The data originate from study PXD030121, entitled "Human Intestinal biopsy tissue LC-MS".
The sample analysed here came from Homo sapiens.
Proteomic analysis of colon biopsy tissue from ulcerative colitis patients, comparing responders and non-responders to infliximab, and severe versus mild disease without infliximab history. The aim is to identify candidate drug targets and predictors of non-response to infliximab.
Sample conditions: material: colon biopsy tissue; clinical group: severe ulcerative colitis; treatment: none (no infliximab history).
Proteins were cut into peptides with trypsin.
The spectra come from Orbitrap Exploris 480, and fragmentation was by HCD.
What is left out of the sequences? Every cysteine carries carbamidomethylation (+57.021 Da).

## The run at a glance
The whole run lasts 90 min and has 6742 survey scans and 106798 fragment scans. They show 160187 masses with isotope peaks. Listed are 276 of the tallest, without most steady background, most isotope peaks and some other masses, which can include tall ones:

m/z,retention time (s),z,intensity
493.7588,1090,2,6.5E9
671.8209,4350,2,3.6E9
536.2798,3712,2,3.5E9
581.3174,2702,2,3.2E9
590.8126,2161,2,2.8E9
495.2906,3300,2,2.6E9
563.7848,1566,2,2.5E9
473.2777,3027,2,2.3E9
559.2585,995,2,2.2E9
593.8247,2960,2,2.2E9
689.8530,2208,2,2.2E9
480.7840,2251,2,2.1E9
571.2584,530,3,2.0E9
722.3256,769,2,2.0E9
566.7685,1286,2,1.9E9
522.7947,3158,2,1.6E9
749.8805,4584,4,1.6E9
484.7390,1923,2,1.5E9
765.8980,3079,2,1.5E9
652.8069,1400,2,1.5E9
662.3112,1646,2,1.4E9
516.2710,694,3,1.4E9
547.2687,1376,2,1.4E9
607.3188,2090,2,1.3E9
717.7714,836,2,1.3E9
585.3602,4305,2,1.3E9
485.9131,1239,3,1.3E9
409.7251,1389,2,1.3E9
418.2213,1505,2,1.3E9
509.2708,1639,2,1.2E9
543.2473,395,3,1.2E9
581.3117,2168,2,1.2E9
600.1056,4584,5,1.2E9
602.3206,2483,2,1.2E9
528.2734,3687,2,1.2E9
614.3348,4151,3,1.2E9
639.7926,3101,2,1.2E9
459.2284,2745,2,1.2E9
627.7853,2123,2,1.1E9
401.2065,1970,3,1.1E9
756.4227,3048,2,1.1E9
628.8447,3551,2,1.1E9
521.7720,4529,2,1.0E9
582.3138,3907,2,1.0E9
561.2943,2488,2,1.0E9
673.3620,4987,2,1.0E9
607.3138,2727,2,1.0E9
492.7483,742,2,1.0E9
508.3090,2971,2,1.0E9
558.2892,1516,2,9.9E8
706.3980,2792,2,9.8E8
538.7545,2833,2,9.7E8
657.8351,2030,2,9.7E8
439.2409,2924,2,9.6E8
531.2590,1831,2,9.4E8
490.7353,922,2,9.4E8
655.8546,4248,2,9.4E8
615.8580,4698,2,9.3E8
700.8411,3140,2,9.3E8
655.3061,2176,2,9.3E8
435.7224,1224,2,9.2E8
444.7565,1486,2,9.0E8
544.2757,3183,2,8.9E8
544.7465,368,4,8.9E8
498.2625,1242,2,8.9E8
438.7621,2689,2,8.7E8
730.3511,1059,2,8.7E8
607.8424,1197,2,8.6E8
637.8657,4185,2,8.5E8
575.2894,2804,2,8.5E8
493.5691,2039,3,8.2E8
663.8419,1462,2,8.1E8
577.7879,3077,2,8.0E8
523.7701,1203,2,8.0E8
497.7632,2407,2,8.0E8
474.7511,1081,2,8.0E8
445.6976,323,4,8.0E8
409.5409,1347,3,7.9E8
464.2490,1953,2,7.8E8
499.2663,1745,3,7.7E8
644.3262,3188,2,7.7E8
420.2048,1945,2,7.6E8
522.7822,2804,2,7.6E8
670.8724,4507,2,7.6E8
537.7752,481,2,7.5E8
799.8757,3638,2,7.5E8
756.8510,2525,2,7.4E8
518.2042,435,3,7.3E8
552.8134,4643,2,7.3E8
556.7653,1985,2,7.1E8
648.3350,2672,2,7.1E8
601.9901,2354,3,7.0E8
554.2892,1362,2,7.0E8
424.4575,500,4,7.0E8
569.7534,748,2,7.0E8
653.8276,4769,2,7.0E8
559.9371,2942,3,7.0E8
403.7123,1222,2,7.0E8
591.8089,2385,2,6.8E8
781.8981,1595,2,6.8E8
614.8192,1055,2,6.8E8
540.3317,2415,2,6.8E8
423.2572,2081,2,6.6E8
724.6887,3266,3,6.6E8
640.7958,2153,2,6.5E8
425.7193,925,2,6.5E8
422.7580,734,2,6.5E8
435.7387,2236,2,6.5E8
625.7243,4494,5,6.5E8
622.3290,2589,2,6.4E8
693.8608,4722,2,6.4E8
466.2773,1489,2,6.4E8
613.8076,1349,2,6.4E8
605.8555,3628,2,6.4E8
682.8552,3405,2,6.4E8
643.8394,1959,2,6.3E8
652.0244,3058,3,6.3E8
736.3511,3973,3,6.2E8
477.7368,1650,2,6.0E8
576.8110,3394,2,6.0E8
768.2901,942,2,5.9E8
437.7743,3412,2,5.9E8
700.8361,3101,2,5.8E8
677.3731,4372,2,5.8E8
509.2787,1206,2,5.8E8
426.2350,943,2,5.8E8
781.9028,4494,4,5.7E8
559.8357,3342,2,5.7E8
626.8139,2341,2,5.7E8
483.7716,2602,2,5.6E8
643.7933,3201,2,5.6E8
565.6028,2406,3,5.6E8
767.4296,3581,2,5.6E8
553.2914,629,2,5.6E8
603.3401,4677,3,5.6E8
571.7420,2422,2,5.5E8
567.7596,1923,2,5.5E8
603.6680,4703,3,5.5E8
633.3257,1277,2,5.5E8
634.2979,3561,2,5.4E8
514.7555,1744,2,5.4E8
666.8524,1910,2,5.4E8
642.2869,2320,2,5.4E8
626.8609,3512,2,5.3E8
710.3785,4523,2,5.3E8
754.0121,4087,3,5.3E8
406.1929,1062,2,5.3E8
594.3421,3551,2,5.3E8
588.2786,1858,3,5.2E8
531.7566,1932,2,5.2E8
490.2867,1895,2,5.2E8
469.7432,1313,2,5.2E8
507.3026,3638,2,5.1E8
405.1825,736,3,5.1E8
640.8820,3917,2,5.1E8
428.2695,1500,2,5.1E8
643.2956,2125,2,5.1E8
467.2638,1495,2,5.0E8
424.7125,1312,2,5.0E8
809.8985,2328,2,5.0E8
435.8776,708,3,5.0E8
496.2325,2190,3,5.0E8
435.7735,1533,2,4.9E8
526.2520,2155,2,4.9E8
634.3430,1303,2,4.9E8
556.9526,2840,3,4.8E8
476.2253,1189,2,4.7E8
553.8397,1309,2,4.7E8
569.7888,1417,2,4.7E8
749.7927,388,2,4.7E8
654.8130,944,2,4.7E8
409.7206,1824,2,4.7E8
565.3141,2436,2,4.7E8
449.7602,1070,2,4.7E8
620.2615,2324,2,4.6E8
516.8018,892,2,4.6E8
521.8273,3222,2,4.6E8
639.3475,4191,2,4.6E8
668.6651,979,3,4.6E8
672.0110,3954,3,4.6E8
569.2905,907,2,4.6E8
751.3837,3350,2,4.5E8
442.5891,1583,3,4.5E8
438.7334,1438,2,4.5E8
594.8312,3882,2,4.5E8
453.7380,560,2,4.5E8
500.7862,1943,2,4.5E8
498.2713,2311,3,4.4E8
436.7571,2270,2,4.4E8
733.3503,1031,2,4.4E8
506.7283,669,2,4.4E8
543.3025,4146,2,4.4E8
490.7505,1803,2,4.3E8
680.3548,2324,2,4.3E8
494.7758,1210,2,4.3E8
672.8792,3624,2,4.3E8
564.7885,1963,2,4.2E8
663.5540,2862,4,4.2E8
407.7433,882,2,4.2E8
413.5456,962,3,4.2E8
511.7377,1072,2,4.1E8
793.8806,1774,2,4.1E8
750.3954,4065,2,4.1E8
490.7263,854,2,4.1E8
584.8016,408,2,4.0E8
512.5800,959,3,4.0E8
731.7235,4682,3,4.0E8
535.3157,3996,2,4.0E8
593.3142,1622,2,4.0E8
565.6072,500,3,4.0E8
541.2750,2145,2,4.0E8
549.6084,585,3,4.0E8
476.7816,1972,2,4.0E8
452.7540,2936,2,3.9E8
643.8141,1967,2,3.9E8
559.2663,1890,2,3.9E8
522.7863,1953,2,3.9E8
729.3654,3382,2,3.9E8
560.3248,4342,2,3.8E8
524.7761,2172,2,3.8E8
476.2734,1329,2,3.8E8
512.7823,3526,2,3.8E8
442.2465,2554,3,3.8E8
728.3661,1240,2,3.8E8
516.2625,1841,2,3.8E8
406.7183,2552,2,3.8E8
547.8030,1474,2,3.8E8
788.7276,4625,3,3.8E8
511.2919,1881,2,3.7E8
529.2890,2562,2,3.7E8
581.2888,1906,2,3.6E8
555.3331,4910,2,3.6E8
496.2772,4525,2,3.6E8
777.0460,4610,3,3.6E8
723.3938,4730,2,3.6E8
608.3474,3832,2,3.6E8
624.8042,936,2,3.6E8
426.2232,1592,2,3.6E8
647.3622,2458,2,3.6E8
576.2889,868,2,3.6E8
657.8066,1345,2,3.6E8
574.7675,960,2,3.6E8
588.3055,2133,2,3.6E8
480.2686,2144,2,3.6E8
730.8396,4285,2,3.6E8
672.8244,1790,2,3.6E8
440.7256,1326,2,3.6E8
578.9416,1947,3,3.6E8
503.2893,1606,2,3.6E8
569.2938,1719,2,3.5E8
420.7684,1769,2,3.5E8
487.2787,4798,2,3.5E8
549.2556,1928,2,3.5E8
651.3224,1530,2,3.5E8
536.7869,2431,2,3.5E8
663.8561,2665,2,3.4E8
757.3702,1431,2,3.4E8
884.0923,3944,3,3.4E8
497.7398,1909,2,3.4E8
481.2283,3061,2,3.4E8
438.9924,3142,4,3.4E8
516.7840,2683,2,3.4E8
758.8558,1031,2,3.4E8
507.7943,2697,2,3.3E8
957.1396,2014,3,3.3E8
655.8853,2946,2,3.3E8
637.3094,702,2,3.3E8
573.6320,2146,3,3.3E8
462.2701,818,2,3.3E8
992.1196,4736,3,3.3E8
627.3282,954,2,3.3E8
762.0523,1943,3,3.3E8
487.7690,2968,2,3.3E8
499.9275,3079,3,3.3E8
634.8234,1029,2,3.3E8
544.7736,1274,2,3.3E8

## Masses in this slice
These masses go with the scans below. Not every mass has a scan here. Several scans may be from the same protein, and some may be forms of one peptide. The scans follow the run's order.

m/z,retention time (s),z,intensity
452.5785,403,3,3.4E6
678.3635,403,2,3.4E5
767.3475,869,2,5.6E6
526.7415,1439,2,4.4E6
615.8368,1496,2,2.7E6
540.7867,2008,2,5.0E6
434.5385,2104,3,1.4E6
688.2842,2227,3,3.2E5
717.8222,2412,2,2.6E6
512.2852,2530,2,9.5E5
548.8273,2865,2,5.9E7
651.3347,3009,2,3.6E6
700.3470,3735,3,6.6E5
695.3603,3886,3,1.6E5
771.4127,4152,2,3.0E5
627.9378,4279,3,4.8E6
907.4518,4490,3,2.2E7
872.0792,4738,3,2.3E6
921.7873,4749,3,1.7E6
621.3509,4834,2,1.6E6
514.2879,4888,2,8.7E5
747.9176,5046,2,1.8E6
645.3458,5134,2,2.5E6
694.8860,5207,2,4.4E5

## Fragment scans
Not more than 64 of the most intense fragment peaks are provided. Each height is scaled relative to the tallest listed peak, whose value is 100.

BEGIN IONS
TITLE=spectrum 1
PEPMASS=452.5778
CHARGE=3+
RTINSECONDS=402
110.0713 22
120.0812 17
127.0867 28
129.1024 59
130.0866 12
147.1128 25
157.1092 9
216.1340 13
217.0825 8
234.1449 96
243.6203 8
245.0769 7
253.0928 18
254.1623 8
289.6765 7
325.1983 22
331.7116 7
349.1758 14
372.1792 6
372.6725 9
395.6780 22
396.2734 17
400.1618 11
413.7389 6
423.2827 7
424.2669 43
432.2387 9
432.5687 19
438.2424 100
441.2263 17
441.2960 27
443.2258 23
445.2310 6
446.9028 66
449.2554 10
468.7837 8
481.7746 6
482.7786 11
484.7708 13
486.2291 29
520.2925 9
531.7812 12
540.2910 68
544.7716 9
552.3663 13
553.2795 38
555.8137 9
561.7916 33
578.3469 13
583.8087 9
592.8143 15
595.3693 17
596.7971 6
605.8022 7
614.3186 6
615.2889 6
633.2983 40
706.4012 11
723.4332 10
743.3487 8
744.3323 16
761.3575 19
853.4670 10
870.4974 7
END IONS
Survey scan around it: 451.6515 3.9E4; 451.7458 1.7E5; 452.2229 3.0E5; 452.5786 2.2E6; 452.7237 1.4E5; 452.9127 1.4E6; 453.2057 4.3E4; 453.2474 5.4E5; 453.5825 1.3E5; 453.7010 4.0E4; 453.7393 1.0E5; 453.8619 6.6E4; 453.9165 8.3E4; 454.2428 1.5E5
Hits:
  RPAVK(carb)QFHDSK (0.90)
Source protein: Large ribosomal subunit protein eL20 (RPL18A, Q02543)
Explained peaks:
- y2, 234.1449
- precursor-NH3+++, 446.9028
- y1-H2O, 129.1024
- b4, 424.2669
- y5, 633.2983
- b9-NH3++, 553.2795
- b9++, 561.7916
- y4, 486.2291
- y1, 147.1128
- Imm-H, 110.0713
- b3, 325.1983
- y6, 761.3575
- int(HD), 253.0928
- Imm-F, 120.0812
- a4, 396.2734
- b5, 595.3693
- y6-NH3, 744.3323
- y3, 349.1758
- b5-NH3, 578.3469
- y2-H2O, 216.1340
- y1-NH3, 130.0866
- b6-NH3, 706.4012
- int(FHD), 400.1618
- b6, 723.4332
- b7-NH3, 853.4670
- y6-NH3++, 372.6725
- y6-H2O, 743.3487
- y4++, 243.6203
- b2, 254.1623
- b7, 870.4974
- b5-NH3++, 289.6765
- y5-H2O, 615.2889
- y6-H2O++, 372.1792
- b10-NH3++, 596.7971

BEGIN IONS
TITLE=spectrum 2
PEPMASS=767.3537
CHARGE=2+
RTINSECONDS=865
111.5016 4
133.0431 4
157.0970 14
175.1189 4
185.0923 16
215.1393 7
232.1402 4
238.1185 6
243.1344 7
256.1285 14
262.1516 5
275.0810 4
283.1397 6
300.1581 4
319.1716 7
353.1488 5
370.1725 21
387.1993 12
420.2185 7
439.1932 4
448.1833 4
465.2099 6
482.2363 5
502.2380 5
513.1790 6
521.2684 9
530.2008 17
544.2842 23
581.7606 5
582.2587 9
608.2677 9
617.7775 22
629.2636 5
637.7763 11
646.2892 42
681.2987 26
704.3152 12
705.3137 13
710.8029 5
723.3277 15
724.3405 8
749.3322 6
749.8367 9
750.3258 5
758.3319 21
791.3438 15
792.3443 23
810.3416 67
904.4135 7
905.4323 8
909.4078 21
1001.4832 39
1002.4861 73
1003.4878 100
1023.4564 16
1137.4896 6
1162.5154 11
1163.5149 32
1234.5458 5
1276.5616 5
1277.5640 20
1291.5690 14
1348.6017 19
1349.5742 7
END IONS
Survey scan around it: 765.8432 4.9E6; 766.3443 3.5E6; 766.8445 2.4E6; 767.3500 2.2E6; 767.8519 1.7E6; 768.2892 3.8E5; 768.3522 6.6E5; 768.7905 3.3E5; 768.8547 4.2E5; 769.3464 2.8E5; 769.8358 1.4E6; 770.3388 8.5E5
Hits:
  LEGPNNVECTTSGR (0.99)
Source protein: P-selectin (SELP, P16109)
Explained peaks:
- y7, 810.3416
- y12++, 646.2892
- y6, 681.2987
- y11++, 617.7775
- y8, 909.4078
- y9, 1023.4564
- y12, 1291.5690
- y12-NH3++, 637.7763
- y5, 521.2684
- b6-NH3, 608.2677
- a2, 215.1393
- y3, 319.1716
- b2, 243.1344
- y4, 420.2185
- y10, 1137.4896
- y11, 1234.5458
- y13++, 710.8029
- Imm-C(cam), 133.0431
- y1, 175.1189
- b3, 300.1581
- y2, 232.1402
Looks chimeric with: SPANCPLSCPANSR, charge 2, m/z 765.85; its peaks: b2 185.0923, b3 256.1285, y2 262.1516, b4 370.1725, b5 530.2008, y5 544.2842, y6 704.3152, y7 791.3438, y9 1001.4832

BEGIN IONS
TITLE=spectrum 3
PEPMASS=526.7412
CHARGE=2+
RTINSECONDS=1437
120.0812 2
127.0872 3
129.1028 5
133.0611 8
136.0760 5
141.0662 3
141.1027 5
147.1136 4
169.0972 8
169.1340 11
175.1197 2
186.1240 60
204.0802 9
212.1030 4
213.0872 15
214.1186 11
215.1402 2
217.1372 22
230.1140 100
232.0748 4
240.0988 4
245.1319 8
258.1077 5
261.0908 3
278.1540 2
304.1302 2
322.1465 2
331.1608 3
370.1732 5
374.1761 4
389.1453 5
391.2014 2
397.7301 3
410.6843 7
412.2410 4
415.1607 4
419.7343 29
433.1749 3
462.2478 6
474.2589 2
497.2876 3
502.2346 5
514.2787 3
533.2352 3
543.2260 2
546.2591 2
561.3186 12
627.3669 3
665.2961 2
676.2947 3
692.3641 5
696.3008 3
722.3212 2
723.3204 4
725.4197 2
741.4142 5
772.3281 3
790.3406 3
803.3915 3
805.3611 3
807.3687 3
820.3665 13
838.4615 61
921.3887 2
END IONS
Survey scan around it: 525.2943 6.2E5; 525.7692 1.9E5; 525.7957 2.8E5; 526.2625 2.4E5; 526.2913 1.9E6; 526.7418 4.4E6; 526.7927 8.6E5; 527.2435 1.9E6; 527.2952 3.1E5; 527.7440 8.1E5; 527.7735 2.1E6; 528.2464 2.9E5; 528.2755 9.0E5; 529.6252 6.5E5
Hits:
  LMEQYGTPN (0.99)
Source protein: Myeloperoxidase (MPO, P05164)
Explained peaks:
- y2, 230.1140
- a2, 217.1372
- y2-NH3, 213.0872
- b2, 245.1319
- y1, 133.0611
- Imm-Y, 136.0760
- y4-H2O, 370.1732
- b4, 502.2346
- b3, 374.1761
- y2-H2O, 212.1030
- b7-H2O, 805.3611
- y5-H2O, 533.2352
- y7-H2O, 790.3406
- y3, 331.1608
- y8-H2O, 921.3887
- b5, 665.2961
- b6, 722.3212

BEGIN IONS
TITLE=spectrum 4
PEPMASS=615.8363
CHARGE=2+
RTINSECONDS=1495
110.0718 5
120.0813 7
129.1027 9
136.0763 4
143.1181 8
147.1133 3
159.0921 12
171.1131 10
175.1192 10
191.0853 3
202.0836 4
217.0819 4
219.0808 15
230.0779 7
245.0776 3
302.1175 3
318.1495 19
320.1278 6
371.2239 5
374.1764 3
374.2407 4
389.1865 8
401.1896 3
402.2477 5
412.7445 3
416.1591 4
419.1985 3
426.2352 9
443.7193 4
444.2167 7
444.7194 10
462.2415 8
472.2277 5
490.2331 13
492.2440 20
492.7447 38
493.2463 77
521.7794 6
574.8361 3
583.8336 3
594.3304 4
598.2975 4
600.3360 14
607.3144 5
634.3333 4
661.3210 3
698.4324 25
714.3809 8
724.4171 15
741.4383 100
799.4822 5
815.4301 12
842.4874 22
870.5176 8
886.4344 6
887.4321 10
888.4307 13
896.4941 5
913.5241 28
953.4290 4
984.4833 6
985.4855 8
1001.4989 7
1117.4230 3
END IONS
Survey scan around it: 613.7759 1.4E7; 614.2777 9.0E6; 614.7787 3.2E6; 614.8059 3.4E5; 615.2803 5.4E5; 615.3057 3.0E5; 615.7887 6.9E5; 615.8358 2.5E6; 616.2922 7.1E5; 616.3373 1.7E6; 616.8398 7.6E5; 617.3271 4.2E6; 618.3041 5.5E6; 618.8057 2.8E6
Hits:
  GLM(ox)ATPAK(carb)LNR (0.85)
  anything else (0.15)
Source protein: Myeloperoxidase (MPO, P05164) (or a close relative)
Explained peaks:
- y6, 741.4383
- y8, 913.5241
- y7, 842.4874
- b3, 318.1495
- y6-NH3, 724.4171
- b5, 490.2331
- b2, 171.1131
- y1, 175.1192
- b5-CH4SO, 426.2352
- b4, 389.1865
- a5, 462.2415
- a2, 143.1181
- y9-H2O++, 521.7794
- int(M(ox)AT), 320.1278
- y6++, 371.2239
- b5-H2O, 472.2277
- y3, 402.2477
- y8-NH3, 896.4941
- b7-CH4SO, 594.3304
- y7-H2O++, 412.7445
- int(M(ox)AT-H2O), 302.1175
- precursor-CH4SO++, 583.8336

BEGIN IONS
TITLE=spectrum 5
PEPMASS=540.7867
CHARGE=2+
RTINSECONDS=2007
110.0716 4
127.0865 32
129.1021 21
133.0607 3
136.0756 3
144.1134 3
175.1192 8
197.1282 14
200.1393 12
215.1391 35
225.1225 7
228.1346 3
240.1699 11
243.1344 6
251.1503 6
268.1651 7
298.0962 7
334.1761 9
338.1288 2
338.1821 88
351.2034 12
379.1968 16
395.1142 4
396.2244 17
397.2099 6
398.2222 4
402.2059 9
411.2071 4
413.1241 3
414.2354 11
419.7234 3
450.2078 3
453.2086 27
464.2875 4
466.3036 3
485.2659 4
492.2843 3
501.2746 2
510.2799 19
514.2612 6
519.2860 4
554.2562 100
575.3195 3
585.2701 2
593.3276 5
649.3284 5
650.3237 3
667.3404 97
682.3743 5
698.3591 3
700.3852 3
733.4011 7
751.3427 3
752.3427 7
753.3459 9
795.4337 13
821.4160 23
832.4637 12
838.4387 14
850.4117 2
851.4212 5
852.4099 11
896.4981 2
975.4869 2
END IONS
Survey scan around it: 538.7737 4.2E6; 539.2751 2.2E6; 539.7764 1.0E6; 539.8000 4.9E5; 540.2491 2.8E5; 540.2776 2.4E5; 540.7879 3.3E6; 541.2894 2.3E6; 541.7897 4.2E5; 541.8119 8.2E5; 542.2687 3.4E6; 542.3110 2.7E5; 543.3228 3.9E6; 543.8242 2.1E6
Hits:
  ELK(carb)LTDYR (0.90)
Source protein: Peroxiredoxin-4 (PRDX4, Q13162)
Explained peaks:
- y4, 554.2562
- y5, 667.3404
- y2, 338.1821
- a2, 215.1391
- y3, 453.2086
- y6-NH3, 821.4160
- b3-H2O, 396.2244
- y6, 838.4387
- b3, 414.2354
- y5++, 334.1761
- y1, 175.1192
- b2-H2O, 225.1225
- b3-NH3, 397.2099
- b2, 243.1344
- y5-H2O, 649.3284
- y6-NH3++, 411.2071
- Imm-Y, 136.0756
- y6++, 419.7234

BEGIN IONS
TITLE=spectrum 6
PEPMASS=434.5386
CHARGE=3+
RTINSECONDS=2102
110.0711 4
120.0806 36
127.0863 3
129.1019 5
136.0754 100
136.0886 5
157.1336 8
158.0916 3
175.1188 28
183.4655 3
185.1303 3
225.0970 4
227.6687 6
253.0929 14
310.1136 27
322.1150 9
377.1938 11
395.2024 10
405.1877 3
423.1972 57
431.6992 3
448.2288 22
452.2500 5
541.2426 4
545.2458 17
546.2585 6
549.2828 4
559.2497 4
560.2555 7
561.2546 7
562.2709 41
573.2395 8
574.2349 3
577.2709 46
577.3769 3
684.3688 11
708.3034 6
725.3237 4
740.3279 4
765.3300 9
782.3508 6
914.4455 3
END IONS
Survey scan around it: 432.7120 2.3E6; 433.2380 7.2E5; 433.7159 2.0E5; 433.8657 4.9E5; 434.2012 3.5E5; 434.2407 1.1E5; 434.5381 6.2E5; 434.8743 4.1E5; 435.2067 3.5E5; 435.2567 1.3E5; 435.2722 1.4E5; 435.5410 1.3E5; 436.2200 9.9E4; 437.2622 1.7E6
Hits:
  DHGLPGYNAW(ox)R (0.90)
Source protein: Myeloperoxidase (MPO, P05164) (or a close relative)
Explained peaks:
- Imm-Y, 136.0754
- b4, 423.1972
- b6, 577.2709
- y4, 562.2709
- y1, 175.1188
- b3, 310.1136
- y3, 448.2288
- y4-NH3, 545.2458
- b2, 253.0929
- y2, 377.1938
- a4, 395.2024
- y6-NH3, 765.3300
- y5-NH3, 708.3034
- y6, 782.3508
- b7, 740.3279
- y5, 725.3237
- Imm-H, 110.0711
- a2, 225.0970
- y7-NH3++, 431.6992
- b4-H2O, 405.1877
- y1-NH3, 158.0916

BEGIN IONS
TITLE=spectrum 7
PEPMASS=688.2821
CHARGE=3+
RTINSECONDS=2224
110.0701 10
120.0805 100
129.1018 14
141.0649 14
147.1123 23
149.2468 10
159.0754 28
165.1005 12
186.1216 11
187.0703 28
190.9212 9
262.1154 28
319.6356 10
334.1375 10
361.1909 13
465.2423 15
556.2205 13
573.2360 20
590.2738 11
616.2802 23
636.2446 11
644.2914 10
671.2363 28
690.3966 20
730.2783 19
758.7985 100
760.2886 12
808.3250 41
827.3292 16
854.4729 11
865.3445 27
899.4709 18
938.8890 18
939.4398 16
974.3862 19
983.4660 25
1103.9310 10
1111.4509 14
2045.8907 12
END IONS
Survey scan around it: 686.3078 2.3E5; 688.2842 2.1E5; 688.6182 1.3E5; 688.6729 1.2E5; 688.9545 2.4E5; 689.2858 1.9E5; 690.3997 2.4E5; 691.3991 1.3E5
Hits:
  GEFNVGSTCHFSCDNGFK (0.99)
Source protein: P-selectin (SELP, P16109)
Explained peaks:
- Imm-F, 120.0805
- y13++, 758.7985
- y14++, 808.3250
- b2, 187.0703
- int(FN), 262.1154
- a2, 159.0754
- y15++, 865.3445
- y1, 147.1123
- y12++, 730.2783
- y8, 974.3862
- y16++, 938.8890
- y7, 827.3292
- y4, 465.2423
- y1-H2O, 129.1018
- y9, 1111.4509
- y9++, 556.2205
- y10++, 636.2446
- Imm-H, 110.0701
- b3, 334.1375

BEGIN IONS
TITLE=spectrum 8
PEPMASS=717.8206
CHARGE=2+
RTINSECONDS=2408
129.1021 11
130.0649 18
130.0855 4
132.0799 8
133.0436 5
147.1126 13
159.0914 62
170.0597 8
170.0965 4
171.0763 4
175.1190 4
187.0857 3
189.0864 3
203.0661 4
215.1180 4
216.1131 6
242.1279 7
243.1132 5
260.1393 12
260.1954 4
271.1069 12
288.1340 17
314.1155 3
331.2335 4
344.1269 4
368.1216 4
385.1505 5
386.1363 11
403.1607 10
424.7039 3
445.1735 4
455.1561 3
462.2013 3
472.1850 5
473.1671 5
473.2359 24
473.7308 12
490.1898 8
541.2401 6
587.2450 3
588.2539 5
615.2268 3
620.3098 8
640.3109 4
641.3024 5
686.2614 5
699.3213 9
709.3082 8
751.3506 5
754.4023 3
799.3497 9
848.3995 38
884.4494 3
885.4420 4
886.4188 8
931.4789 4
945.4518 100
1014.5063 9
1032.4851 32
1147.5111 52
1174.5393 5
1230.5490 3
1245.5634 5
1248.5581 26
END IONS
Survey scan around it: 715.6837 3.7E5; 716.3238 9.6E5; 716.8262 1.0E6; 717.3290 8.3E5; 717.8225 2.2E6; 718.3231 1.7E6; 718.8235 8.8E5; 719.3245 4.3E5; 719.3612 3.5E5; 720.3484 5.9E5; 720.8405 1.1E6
Hits:
  WTDSPPMCEAIK (0.99)
Source protein: P-selectin (SELP, P16109)
Explained peaks:
- y8, 945.4518
- Imm-W, 159.0914
- y10, 1147.5111
- y7, 848.3995
- y9, 1032.4851
- y11, 1248.5581
- b2, 288.1340
- y1, 147.1126
- a2, 260.1393
- y1-H2O, 129.1021
- b3, 403.1607
- b4, 490.1898
- precursor-NH3++, 709.3082
- y5, 620.3098
- Imm-C(cam), 133.0436
- b3-H2O, 385.1505
- y6, 751.3506
- b4-H2O, 472.1850
- int(PPMCEA), 686.2614
- y1-NH3, 130.0855
- y3, 331.2335
- y2, 260.1954
- int(DS), 203.0661
- a4, 462.2013
- y11-H2O, 1230.5490
- int(PPMCE), 615.2268
- b5, 587.2450
- y7++, 424.7039

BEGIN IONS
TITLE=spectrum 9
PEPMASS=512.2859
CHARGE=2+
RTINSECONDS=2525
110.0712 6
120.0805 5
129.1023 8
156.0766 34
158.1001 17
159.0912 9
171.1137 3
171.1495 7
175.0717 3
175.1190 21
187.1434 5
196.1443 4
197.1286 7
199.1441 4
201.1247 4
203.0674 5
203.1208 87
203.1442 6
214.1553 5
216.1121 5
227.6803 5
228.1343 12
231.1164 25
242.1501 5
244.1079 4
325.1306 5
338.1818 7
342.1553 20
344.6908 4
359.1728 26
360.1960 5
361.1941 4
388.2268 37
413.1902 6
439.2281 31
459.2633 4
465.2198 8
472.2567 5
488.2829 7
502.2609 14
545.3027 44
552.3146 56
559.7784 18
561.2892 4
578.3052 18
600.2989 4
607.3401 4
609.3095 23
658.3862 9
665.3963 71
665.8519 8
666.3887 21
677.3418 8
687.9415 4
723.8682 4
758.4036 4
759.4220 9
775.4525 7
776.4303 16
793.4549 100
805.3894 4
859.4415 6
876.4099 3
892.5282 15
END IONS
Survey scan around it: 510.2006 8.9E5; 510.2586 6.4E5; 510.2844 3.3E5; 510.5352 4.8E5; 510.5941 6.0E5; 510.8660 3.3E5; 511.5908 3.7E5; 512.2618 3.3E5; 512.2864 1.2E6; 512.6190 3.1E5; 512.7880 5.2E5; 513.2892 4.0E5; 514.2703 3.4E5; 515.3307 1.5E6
Hits:
  MVQIITYR (0.99)
Source protein: Myeloperoxidase (MPO, P05164) (or a close relative)
Explained peaks:
- y6, 793.4549
- a2, 203.1208
- y5, 665.3963
- y4, 552.3146
- y6-H2O++, 388.2268
- y3, 439.2281
- b3, 359.1728
- b2, 231.1164
- y1, 175.1190
- y6-NH3, 776.4303
- y7, 892.5282
- int(VQ), 228.1343
- y2, 338.1818
- y6-H2O, 775.4525
- int(QI), 242.1501
- int(QI-CO), 214.1553
- b4, 472.2567

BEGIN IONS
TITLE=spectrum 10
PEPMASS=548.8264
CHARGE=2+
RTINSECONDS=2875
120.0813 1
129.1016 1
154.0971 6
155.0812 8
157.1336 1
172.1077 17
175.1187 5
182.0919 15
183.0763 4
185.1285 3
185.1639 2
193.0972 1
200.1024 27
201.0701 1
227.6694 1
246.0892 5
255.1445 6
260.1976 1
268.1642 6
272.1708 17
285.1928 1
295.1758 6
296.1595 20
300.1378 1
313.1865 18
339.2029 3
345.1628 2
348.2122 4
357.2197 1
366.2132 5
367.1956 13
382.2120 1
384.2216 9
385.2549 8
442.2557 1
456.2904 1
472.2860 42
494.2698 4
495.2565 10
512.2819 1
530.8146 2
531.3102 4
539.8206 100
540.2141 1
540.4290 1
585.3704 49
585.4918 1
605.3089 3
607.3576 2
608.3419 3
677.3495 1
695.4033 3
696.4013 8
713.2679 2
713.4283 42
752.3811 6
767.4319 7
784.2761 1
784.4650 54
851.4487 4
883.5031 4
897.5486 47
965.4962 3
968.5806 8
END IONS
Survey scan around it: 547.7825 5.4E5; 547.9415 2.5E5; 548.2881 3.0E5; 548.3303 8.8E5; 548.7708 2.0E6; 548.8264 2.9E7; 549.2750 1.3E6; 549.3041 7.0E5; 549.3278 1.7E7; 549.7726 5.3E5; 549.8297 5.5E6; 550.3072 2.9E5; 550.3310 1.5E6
Hits:
  QALAQISLPR (0.99)
Source protein: Myeloperoxidase (MPO, P05164)
Explained peaks:
- precursor-H2O++, 539.8206
- y7, 784.4650
- y5, 585.3704
- y8, 897.5486
- y4, 472.2860
- y6, 713.4283
- b2, 200.1024
- b3-NH3, 296.1595
- b3, 313.1865
- y2, 272.1708
- a2, 172.1077
- b2-H2O, 182.0919
- b4-NH3, 367.1956
- b5-NH3, 495.2565
- b4, 384.2216
- y9, 968.5806
- y6-NH3, 696.4013
- y3, 385.2549
- y7-NH3, 767.4319
- y2-NH3, 255.1445
- b3-H2O, 295.1758
- b4-H2O, 366.2132
- y1, 175.1187
- y6-H2O++, 348.2122
- b2-NH3, 183.0763
- b5-H2O, 494.2698
- b6-NH3, 608.3419
- int(AL), 185.1285
- b6-H2O, 607.3576
- int(AL-CO), 157.1336
- a3, 285.1928
- b5, 512.2819
- y6++, 357.2197
Looks chimeric with: MNVFDTELK, charge 2, m/z 548.77; its peaks: b2 246.0892, y2 260.1976, y5 605.3089, y6 752.3811, y7 851.4487, y8 965.4962

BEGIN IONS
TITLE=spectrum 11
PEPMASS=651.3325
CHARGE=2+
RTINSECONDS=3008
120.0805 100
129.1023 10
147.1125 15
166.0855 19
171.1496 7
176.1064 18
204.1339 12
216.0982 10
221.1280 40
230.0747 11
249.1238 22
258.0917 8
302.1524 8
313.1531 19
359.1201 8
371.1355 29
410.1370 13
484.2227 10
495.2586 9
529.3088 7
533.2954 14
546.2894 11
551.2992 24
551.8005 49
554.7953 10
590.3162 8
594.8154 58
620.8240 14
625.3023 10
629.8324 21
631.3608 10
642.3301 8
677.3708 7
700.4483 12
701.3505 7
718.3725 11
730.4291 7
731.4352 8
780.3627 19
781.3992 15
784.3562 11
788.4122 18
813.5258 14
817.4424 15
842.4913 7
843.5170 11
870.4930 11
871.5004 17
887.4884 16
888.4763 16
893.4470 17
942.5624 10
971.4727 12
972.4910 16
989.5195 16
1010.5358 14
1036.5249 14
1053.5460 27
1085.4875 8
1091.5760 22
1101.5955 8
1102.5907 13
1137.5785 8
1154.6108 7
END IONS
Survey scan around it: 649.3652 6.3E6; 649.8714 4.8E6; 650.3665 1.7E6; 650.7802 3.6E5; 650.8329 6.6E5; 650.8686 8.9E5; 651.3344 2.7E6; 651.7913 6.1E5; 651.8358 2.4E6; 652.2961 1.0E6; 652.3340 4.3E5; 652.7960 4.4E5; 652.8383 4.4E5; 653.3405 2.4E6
Hits:
  FTTK(carb)RPNTFF (0.90)
Source protein: Large ribosomal subunit protein eL20 (RPL18A, Q02543)
Explained peaks:
- Imm-F, 120.0805
- a2, 221.1280
- y8, 1053.5460
- b2, 249.1238
- y1, 166.0855
- y2, 313.1531
- b8-NH3, 972.4910
- b8, 989.5195
- b7, 888.4763
- y6, 781.3992
- y8-NH3, 1036.5249
- y5, 625.3023
- b8++, 495.2586
- precursor-H2O++, 642.3301
- y9-NH3, 1137.5785
- b5, 677.3708
- y9, 1154.6108

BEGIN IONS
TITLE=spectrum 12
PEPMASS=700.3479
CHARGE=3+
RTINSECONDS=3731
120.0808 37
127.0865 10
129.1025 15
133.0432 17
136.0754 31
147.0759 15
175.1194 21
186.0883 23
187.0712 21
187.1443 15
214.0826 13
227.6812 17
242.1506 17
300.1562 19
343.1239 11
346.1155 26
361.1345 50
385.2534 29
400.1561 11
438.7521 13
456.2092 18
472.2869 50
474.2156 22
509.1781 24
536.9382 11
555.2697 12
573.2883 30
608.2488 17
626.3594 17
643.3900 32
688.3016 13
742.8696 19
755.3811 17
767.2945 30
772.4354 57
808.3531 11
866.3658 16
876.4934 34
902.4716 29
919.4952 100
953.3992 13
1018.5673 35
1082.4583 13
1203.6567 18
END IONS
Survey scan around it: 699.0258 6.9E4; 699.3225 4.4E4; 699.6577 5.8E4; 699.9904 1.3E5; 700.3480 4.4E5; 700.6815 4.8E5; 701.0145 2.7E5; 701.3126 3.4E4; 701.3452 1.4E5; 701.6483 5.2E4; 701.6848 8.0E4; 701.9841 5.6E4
Hits:
  SSGEIVYCGQVFEK(carb)SPLR (0.90)
Source protein: Large ribosomal subunit protein eL20 (RPL18A, Q02543)
Explained peaks:
- y7, 919.4952
- y6, 772.4354
- y4, 472.2869
- b4, 361.1345
- Imm-F, 120.0808
- y8, 1018.5673
- y5, 643.3900
- Imm-Y, 136.0754
- b6, 573.2883
- y3, 385.2534
- y7-NH3, 902.4716
- int(CGQ), 346.1155
- int(YCGQ), 509.1781
- int(GQ), 186.0883
- b5, 474.2156
- int(GE), 187.0712
- y1, 175.1194
- int(GEI), 300.1562
- b5-H2O, 456.2092
- y10, 1203.6567
- Imm-C(cam), 133.0432
- y5-NH3, 626.3594
- a2, 147.0759
- b3-H2O, 214.0826
- b9, 953.3992
- b6-H2O, 555.2697
- b4-H2O, 343.1239

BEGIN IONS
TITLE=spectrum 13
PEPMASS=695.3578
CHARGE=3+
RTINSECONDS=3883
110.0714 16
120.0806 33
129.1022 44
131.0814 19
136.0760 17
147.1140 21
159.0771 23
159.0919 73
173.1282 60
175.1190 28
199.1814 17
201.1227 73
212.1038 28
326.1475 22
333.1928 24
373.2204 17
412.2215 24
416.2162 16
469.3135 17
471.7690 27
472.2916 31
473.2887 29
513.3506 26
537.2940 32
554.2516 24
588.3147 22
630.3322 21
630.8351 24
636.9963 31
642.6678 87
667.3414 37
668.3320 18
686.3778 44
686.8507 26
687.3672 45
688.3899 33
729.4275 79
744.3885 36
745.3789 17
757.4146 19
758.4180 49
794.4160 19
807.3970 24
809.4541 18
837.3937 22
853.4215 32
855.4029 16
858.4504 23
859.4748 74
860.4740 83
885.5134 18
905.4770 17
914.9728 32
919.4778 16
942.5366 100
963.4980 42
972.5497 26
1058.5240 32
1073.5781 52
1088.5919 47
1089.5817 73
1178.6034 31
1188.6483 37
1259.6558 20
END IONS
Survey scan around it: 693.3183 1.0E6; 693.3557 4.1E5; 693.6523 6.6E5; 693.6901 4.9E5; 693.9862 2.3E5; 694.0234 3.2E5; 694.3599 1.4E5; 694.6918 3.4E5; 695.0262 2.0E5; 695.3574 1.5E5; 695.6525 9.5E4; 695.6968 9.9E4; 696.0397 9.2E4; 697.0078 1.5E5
Hits:
  GTPNNIDIWMGGVSEPLKR (0.99)
Source protein: Myeloperoxidase (MPO, P05164)
Explained peaks:
- y9, 942.5366
- y17+++, 642.6678
- y6, 729.4275
- Imm-W, 159.0919
- y10, 1073.5781
- y17++, 963.4980
- int(PNNIDI), 667.3414
- y13++, 744.3885
- y16++, 914.9728
- y10++, 537.2940
- y1, 175.1190
- y9++, 471.7690
- y4, 513.3506
- y11++ 13C, 630.8351
- b8-H2O, 807.3970
- b2, 159.0771
- int(PNN), 326.1475
- y11++, 630.3322
- y11, 1259.6558
- a2, 131.0814
- y8, 885.5134

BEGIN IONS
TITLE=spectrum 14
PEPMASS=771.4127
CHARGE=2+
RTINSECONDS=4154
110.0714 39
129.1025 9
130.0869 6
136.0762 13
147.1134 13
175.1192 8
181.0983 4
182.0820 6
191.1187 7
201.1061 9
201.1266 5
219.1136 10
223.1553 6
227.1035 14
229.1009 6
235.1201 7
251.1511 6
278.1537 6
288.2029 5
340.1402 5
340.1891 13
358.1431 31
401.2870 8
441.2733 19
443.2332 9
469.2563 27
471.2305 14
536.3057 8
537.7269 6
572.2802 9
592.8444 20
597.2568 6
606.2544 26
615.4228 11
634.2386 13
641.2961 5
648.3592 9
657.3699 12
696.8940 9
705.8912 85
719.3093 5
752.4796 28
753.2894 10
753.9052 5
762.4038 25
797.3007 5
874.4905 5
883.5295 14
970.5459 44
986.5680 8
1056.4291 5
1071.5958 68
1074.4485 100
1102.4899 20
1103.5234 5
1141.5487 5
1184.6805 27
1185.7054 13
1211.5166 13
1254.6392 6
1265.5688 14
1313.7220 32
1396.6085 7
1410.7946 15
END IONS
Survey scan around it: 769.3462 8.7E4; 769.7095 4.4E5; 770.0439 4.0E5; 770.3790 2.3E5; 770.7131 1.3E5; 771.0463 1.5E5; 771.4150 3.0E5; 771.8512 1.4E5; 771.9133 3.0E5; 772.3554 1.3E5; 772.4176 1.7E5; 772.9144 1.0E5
Hits:
  MPELTSMHTLLLR (0.99)
Source protein: Myeloperoxidase (MPO, P05164)
Explained peaks:
- y12++, 705.8912
- y9, 1071.5958
- y8, 970.5459
- Imm-H, 110.0714
- y11, 1313.7220
- b3, 358.1431
- y6, 752.4796
- y10, 1184.6805
- precursor-H2O++, 762.4038
- y10++, 592.8444
- y12, 1410.7946
- y7, 883.5295
- b4, 471.2305
- int(PE), 227.1035
- int(PEL), 340.1891
- y11++, 657.3699
- y5, 615.4228
- a4, 443.2332
- y12-H2O++, 696.8940
- y11-H2O++, 648.3592
- b5, 572.2802
- a2, 201.1061
- y9++, 536.3057
- y1, 175.1192
- y3, 401.2870
- b11, 1254.6392
- b2, 229.1009
- b10, 1141.5487
- b6-H2O, 641.2961
- y2, 288.2029

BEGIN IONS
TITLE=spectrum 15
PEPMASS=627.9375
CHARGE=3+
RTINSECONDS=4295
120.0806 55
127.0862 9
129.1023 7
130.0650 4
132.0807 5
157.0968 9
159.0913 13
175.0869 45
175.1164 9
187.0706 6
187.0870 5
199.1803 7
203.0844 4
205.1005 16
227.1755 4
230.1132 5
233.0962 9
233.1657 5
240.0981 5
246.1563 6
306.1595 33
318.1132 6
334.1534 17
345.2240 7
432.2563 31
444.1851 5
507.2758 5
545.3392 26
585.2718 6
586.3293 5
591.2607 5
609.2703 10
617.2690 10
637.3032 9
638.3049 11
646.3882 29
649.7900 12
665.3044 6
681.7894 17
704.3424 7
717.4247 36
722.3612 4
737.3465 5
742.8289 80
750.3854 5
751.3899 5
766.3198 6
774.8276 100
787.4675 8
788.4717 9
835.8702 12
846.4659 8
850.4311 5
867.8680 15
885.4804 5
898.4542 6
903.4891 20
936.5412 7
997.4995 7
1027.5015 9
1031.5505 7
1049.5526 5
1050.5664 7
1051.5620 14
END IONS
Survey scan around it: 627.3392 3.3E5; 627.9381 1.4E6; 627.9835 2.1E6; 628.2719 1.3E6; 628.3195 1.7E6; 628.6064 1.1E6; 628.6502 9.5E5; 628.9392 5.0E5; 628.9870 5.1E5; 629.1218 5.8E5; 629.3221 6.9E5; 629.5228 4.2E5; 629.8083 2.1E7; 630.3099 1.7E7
Hits:
  FWWENEGVFSM(ox)QQR with a sodium ion in place of a proton (+21.982 Da); the site is not settled (0.35)
  anything else (0.65)
Source protein: Myeloperoxidase (MPO, P05164), if the peptide is right
Explained peaks:
- y12++, 774.8276
- y12-CH4SO++, 742.8289
- Imm-F, 120.0806
- a2, 306.1595
- b2, 334.1534
- y11++, 681.7894
- y13++, 867.8680
- Imm-W, 159.0913
- y13-CH4SO++, 835.8702
- y11-CH4SO++, 649.7900
- y10++, 617.2690
- y1, 175.1164
- y10-CH4SO++, 585.2718
- y12-NH3++, 766.3198
- y5, 665.3044

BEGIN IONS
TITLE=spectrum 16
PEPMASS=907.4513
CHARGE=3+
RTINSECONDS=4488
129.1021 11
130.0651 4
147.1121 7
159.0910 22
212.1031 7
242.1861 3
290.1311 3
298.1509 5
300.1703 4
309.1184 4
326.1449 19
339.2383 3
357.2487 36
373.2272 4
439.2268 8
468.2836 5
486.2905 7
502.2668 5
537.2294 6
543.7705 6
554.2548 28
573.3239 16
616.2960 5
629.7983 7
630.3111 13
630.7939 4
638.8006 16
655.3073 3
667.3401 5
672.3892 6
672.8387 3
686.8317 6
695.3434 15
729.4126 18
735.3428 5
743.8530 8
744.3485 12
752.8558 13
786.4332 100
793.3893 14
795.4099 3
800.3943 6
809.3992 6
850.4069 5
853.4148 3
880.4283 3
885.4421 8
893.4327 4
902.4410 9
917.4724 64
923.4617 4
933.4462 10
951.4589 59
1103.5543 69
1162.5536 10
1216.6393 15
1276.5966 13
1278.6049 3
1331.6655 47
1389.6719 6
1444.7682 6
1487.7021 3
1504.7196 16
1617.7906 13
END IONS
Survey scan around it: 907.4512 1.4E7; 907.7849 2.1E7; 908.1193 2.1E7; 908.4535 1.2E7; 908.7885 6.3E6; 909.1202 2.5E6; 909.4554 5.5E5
Hits:
  KLMEQYGTPNNIDIWMGGVSEPLK (0.99)
Source protein: Myeloperoxidase (MPO, P05164)
Explained peaks:
- y8, 786.4332
- y10, 1103.5543
- y9, 917.4724
- b8, 951.4589
- y12, 1331.6655
- y3, 357.2487
- int(PNNID), 554.2548
- Imm-W, 159.0910
- int(PNN), 326.1449
- y7, 729.4126
- b11++, 638.8006
- y5, 573.3239
- b13, 1504.7196
- y11, 1216.6393
- b12++, 695.3434
- b6, 793.3893
- b14, 1617.7906
- b13++, 752.8558
- b11, 1276.5966
- b13-NH3++, 744.3485
- y1-H2O, 129.1021
- b8-H2O, 933.4462
- b10, 1162.5536
- b15++, 902.4410
- y16++, 885.4421
- b13-H2O++, 743.8530
- int(PNNI), 439.2268
- y4, 486.2905
- y1, 147.1121
- int(PN), 212.1031
- b11-H2O++, 629.7983
- b12-NH3++, 686.8317
- b14-H2O++, 800.3943
- b14++, 809.3992
- b12, 1389.6719
- y6, 672.3892
- y10-NH3++, 543.7705
- int(PNNIDI), 667.3401
- b7, 850.4069
- b4, 502.2668
- y4-H2O, 468.2836
- b15-H2O++, 893.4327
- b3, 373.2272
- int(IW), 300.1703
- a8, 923.4617
- b23-H2O++, 1278.6049
- y3-H2O, 339.2383
- b2, 242.1861

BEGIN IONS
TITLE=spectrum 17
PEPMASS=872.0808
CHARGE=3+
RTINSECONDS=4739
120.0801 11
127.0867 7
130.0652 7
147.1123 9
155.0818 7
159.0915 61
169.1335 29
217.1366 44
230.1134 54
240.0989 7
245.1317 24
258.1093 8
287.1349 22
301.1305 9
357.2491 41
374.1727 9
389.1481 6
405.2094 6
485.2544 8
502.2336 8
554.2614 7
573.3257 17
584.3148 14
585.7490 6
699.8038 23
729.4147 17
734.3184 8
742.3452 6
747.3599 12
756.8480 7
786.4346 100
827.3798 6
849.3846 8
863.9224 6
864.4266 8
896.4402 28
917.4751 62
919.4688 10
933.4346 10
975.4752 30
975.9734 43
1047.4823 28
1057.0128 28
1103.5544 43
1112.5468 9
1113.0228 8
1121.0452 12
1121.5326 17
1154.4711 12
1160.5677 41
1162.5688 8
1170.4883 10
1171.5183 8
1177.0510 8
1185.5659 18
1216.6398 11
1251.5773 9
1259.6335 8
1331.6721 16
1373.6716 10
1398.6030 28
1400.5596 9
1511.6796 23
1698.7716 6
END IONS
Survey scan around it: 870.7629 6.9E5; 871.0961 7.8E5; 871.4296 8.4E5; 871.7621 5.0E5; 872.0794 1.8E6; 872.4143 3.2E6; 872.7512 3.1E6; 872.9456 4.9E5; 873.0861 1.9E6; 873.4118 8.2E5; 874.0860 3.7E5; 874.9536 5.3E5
Hits: unknown

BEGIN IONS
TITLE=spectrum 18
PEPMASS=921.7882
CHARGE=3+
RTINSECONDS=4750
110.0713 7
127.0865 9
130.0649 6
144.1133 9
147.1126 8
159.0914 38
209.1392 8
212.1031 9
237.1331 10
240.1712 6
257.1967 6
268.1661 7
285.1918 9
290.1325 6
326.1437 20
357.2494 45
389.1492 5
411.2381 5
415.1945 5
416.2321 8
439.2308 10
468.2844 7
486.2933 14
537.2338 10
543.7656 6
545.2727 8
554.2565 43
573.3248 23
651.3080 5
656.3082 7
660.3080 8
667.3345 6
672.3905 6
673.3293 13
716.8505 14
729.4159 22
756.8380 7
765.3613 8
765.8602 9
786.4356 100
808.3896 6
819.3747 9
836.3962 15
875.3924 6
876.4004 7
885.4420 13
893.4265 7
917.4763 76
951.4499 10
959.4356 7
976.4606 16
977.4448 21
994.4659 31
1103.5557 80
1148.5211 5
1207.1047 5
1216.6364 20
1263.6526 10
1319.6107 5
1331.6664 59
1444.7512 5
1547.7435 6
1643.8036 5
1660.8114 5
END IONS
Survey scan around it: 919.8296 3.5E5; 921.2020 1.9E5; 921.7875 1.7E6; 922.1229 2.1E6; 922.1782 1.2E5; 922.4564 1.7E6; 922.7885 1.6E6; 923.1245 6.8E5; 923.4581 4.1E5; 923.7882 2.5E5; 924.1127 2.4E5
Against scan 16, this peptide measures about 43.01 Da heavier. The peaks in common include that scan's y6, y7, y8, y9, y10, y11, y12 and y16++. Shifted by that mass: scan 16's b2 to 285.1918, b3 to 416.2321, b4 to 545.2727, b6 to 836.3962, b7 to 893.4265.
Hits:
  (carb)-KLMEQYGTPNNIDIWMGGVSEPLK (0.65)
  K(carb)LMEQYGTPNNIDIWMGGVSEPLK (0.25)
Source protein: Myeloperoxidase (MPO, P05164)
Explained peaks for the first candidate:
- y8, 786.4356
- y10, 1103.5557
- y9, 917.4763
- y12, 1331.6664
- y3, 357.2494
- int(PNNID), 554.2565
- Imm-W, 159.0914
- b8, 994.4659
- y5, 573.3248
- y7, 729.4159
- b8-NH3, 977.4448
- int(PNN), 326.1437
- y11, 1216.6364
- b8-H2O, 976.4606
- b6, 836.3962
- y4, 486.2933
- b12++, 716.8505
- b5, 673.3293
- y16++, 885.4420
- int(PNNI), 439.2308
- b2, 285.1918
- b6-NH3, 819.3747
- b13-H2O++ 13C, 765.8602
- a1, 144.1133
- int(PN), 212.1031
- b13-H2O++, 765.3613
- b3, 416.2321
- y1, 147.1126
- b11++, 660.3080
- b4, 545.2727
- b7, 893.4265
- b5-NH3, 656.3082
- y4-H2O, 468.2844
- b7-NH3, 876.4004
- b2-NH3, 268.1661
- a2, 257.1967
- y6, 672.3905
- y10-NH3++, 543.7656
- y13, 1444.7512
- b14, 1660.8114
- int(MEQ), 389.1492
- b11-H2O++, 651.3080
- int(DIW), 415.1945
- b11, 1319.6107

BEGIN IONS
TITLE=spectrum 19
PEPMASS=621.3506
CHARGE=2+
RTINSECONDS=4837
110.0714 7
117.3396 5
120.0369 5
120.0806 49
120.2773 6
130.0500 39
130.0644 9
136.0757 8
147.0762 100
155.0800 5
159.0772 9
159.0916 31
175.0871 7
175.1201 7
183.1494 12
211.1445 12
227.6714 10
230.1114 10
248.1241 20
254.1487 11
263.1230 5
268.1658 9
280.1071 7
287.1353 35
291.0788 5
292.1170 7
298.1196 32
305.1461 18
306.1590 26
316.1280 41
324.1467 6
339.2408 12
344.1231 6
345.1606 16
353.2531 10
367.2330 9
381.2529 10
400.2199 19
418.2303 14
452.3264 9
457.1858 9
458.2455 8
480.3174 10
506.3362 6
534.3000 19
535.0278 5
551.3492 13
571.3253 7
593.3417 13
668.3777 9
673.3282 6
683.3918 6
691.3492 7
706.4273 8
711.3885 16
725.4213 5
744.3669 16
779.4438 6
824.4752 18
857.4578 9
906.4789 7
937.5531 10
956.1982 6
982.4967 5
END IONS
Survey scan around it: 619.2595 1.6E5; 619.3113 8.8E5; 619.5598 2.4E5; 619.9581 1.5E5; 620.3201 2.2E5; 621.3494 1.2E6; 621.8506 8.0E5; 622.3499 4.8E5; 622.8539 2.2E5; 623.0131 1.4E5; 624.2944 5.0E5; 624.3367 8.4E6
Hits:
  VGPLLACIIGTQ (0.99)
Source protein: Myeloperoxidase (MPO, P05164)
Explained peaks:
- y1, 147.0762
- y1-NH3, 130.0500
- y3-H2O, 287.1353
- y2, 248.1241
- y4-H2O, 400.2199
- b8, 824.4752
- y3, 305.1461
- b7, 711.3885
- y7-H2O, 744.3669
- int(LAC), 345.1606
- y4, 418.2303
- b6, 551.3492
- int(PL), 211.1445
- int(PL-CO), 183.1494
- a4, 339.2408
- b3, 254.1487
- y2-H2O, 230.1114
- b5, 480.3174
- b9, 937.5531
- int(PLLACI), 668.3777
- y8-H2O, 857.4578
- b4, 367.2330
- a5, 452.3264
- int(GT), 159.0772
- int(GPL), 268.1658
- int(LLAC), 458.2455
- y6, 691.3492
- a7, 683.3918
- y6-H2O, 673.3282
- int(GP), 155.0800

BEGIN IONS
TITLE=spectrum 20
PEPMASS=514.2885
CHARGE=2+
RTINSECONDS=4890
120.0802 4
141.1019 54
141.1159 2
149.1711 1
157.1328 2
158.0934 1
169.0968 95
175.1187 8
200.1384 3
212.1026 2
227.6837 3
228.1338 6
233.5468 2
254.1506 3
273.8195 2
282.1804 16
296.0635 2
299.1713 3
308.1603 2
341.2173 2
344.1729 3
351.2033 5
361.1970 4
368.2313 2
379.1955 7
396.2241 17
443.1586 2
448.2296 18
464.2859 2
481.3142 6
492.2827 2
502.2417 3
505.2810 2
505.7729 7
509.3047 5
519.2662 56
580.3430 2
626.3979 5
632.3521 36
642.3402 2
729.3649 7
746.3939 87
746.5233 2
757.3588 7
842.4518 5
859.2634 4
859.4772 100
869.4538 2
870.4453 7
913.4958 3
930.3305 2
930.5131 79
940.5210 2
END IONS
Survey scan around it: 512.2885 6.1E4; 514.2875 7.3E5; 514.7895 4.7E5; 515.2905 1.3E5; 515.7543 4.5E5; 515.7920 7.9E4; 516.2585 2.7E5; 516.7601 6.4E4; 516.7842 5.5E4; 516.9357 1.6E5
Hits:
  PALNLASWR (0.99)
Source protein: Myeloperoxidase (MPO, P05164)
Explained peaks:
- y7, 859.4772
- b2, 169.0968
- y6, 746.3939
- y8, 930.5131
- y4, 519.2662
- a2, 141.1019
- y5, 632.3521
- y3, 448.2296
- b4, 396.2241
- b3, 282.1804
- y1, 175.1187
- y6-NH3, 729.3649
- precursor-NH3++, 505.7729
- b4-NH3, 379.1955
- int(LN), 228.1338
- a5, 481.3142
- y7-NH3, 842.4518
- b5, 509.3047
- y2, 361.1970
- int(ALN), 299.1713
- int(LN-CO), 200.1384
- y2-NH3, 344.1729
- y8-NH3, 913.4958
- y4-NH3, 502.2417
- b6, 580.3430
- a4, 368.2313
- b5-NH3, 492.2827
- int(LNL), 341.2173
- precursor-H2O++, 505.2810
- y1-NH3, 158.0934

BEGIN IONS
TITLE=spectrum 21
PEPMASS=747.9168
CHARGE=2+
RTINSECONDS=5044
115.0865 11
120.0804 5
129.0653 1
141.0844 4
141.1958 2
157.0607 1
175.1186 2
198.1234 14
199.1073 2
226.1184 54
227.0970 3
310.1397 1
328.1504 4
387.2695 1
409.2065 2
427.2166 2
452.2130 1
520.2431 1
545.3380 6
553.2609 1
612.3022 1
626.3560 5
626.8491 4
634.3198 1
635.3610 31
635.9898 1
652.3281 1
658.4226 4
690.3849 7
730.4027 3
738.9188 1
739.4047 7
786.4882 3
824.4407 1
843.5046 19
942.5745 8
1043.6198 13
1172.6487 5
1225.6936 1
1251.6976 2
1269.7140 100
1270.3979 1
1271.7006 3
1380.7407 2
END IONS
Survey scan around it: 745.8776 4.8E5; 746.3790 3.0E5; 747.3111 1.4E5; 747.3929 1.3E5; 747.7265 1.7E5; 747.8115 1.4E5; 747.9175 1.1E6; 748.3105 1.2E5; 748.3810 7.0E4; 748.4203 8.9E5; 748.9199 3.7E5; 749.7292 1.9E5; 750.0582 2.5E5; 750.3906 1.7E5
Hits:
  PQPETVGQLGTVLR (0.99)
Source protein: Myeloperoxidase (MPO, P05164)
Explained peaks:
- y12, 1269.7140
- b2, 226.1184
- y12++, 635.3610
- y8, 843.5046
- a2, 198.1234
- y10, 1043.6198
- y9, 942.5745
- y13-H2O++, 690.3849
- precursor-NH3++, 739.4047
- y5, 545.3380
- y12-H2O++, 626.3560
- y6, 658.4226
- int(PET), 328.1504
- y12-NH3++, 626.8491
- y7, 786.4882
- y12-H2O, 1251.6976
- y1, 175.1186
- int(PETV), 427.2166
- y13-NH3, 1380.7407
- int(PET-H2O), 310.1397
- b5, 553.2609
- b6, 652.3281
- b6-H2O, 634.3198
- b4, 452.2130
- int(PETVGQ), 612.3022
- y3, 387.2695

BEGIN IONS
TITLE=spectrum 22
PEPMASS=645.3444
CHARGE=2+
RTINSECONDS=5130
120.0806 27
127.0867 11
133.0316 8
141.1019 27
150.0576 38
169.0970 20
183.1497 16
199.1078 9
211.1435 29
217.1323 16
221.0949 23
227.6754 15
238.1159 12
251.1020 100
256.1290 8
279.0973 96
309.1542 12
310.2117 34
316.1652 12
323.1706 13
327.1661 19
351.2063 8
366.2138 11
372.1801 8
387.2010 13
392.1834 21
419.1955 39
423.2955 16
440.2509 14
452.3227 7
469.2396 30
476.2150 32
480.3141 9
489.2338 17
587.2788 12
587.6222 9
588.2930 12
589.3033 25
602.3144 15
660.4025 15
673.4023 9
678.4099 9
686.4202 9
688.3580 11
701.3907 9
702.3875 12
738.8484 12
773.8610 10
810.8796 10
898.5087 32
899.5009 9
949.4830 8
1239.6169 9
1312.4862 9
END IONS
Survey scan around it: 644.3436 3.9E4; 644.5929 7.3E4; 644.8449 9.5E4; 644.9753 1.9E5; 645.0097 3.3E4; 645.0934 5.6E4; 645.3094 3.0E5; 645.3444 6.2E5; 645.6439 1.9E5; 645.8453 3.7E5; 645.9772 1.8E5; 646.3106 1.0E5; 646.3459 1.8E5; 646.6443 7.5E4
Hits:
  DYLPLVLGPTAM (0.99)
Source protein: Myeloperoxidase (MPO, P05164)
Explained peaks:
- a2, 251.1020
- b2, 279.0973
- y4, 419.1955
- y1, 150.0576
- int(PLV), 310.2117
- y5, 476.2150
- y9, 898.5087
- int(LP), 211.1435
- y6, 589.3033
- y2, 221.0949
- b3, 392.1834
- int(GPTA), 327.1661
- b4, 489.2338
- int(LPLV), 423.2955
- int(LP-CO), 183.1497
- b5, 602.3144
- y7, 688.3580
- b6, 701.3907
- int(PLVLG), 480.3141
- int(PT), 199.1078
- int(GPT), 256.1290

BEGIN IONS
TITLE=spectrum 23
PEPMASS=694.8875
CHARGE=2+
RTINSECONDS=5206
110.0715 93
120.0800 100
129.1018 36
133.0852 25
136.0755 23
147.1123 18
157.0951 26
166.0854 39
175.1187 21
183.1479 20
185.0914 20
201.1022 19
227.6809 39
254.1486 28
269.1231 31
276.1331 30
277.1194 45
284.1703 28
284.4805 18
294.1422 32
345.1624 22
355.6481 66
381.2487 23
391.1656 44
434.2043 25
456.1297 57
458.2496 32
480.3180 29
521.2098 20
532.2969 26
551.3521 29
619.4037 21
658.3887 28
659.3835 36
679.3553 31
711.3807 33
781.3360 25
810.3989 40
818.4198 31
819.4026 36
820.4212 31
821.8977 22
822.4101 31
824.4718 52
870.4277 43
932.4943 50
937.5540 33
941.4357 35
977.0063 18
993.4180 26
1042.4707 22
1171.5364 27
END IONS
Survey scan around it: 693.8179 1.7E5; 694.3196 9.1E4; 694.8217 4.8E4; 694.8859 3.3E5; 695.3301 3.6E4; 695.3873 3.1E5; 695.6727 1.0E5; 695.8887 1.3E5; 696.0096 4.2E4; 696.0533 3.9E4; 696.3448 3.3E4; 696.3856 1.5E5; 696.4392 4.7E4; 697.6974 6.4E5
Against scan 19, the neutral mass is about 147.07 Da heavier. Shared peaks include that scan's b3, b5, b6, b7, b8 and b9. Moved by the same mass: scan 19's y1 to 294.1422 (y2 here).
Hits:
  VGPLLACIIGTQF (0.99)
Source protein: Myeloperoxidase (MPO, P05164)
Explained peaks:
- Imm-F, 120.0800
- b8, 824.4718
- y2-NH3, 277.1194
- y1, 166.0854
- a2, 129.1018
- b7, 711.3807
- b9, 937.5540
- y2, 294.1422
- y2-H2O, 276.1331
- b6, 551.3521
- b5, 480.3180
- b3, 254.1486
- b2, 157.0951
- y4-H2O, 434.2043
- int(GPLL), 381.2487

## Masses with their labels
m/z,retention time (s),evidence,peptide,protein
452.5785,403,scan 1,RPAVK(carb)QFHDSK,RPL18A
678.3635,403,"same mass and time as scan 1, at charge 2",RPAVK(carb)QFHDSK,RPL18A
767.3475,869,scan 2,LEGPNNVECTTSGR,SELP
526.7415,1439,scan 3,LMEQYGTPN,MPO
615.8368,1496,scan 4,GLM(ox)ATPAK(carb)LNR,MPO (or a close relative)
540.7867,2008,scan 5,ELK(carb)LTDYR,PRDX4
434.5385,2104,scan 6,DHGLPGYNAW(ox)R,MPO (or a close relative)
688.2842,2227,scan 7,GEFNVGSTCHFSCDNGFK,SELP
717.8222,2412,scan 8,WTDSPPMCEAIK,SELP
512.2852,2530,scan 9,MVQIITYR,MPO (or a close relative)
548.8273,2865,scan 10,QALAQISLPR,MPO
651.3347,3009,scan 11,FTTK(carb)RPNTFF,RPL18A
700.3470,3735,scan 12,SSGEIVYCGQVFEK(carb)SPLR,RPL18A
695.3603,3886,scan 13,GTPNNIDIWMGGVSEPLKR,MPO
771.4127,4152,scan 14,MPELTSMHTLLLR,MPO
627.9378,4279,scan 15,FWWENEGVFSM(ox)QQR with a sodium ion in place of a proton (+21.982 Da) (unlocalised) (only a guess),"MPO, if the peptide is right"
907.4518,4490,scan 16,KLMEQYGTPNNIDIWMGGVSEPLK,MPO
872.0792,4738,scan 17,not assigned,-
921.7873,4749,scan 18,(carb)-KLMEQYGTPNNIDIWMGGVSEPLK (site uncertain),MPO
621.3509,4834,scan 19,VGPLLACIIGTQ,MPO
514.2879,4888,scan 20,PALNLASWR,MPO
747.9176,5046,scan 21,PQPETVGQLGTVLR,MPO
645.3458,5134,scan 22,DYLPLVLGPTAM,MPO
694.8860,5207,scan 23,VGPLLACIIGTQF,MPO

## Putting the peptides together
- Scans 1, 11 and 12: 3 peptides of Large ribosomal subunit protein eL20 (RPL18A, Q02543). These scans cover residues 57-74, 139-149 and 167-176 of its 176 residues.
- Scans 2, 7 and 8: 3 peptides of P-selectin (SELP, P16109). These scans cover residues 560-571 and 590-621 of its 830 residues.
- Scans 3, 4, 6, 9, 10, 13, 14, 16, 18, 19, 20, 21, 22 and 23: 13 peptides of Myeloperoxidase (MPO, P05164). These scans cover residues 409-421, 453-472, 549-559, 593-603, 609-622, 629-653, 657-669, 692-701 and 734-742 of its 745 residues. 3 of the peptides could also come from a close relative. Scan 15 may belong here too.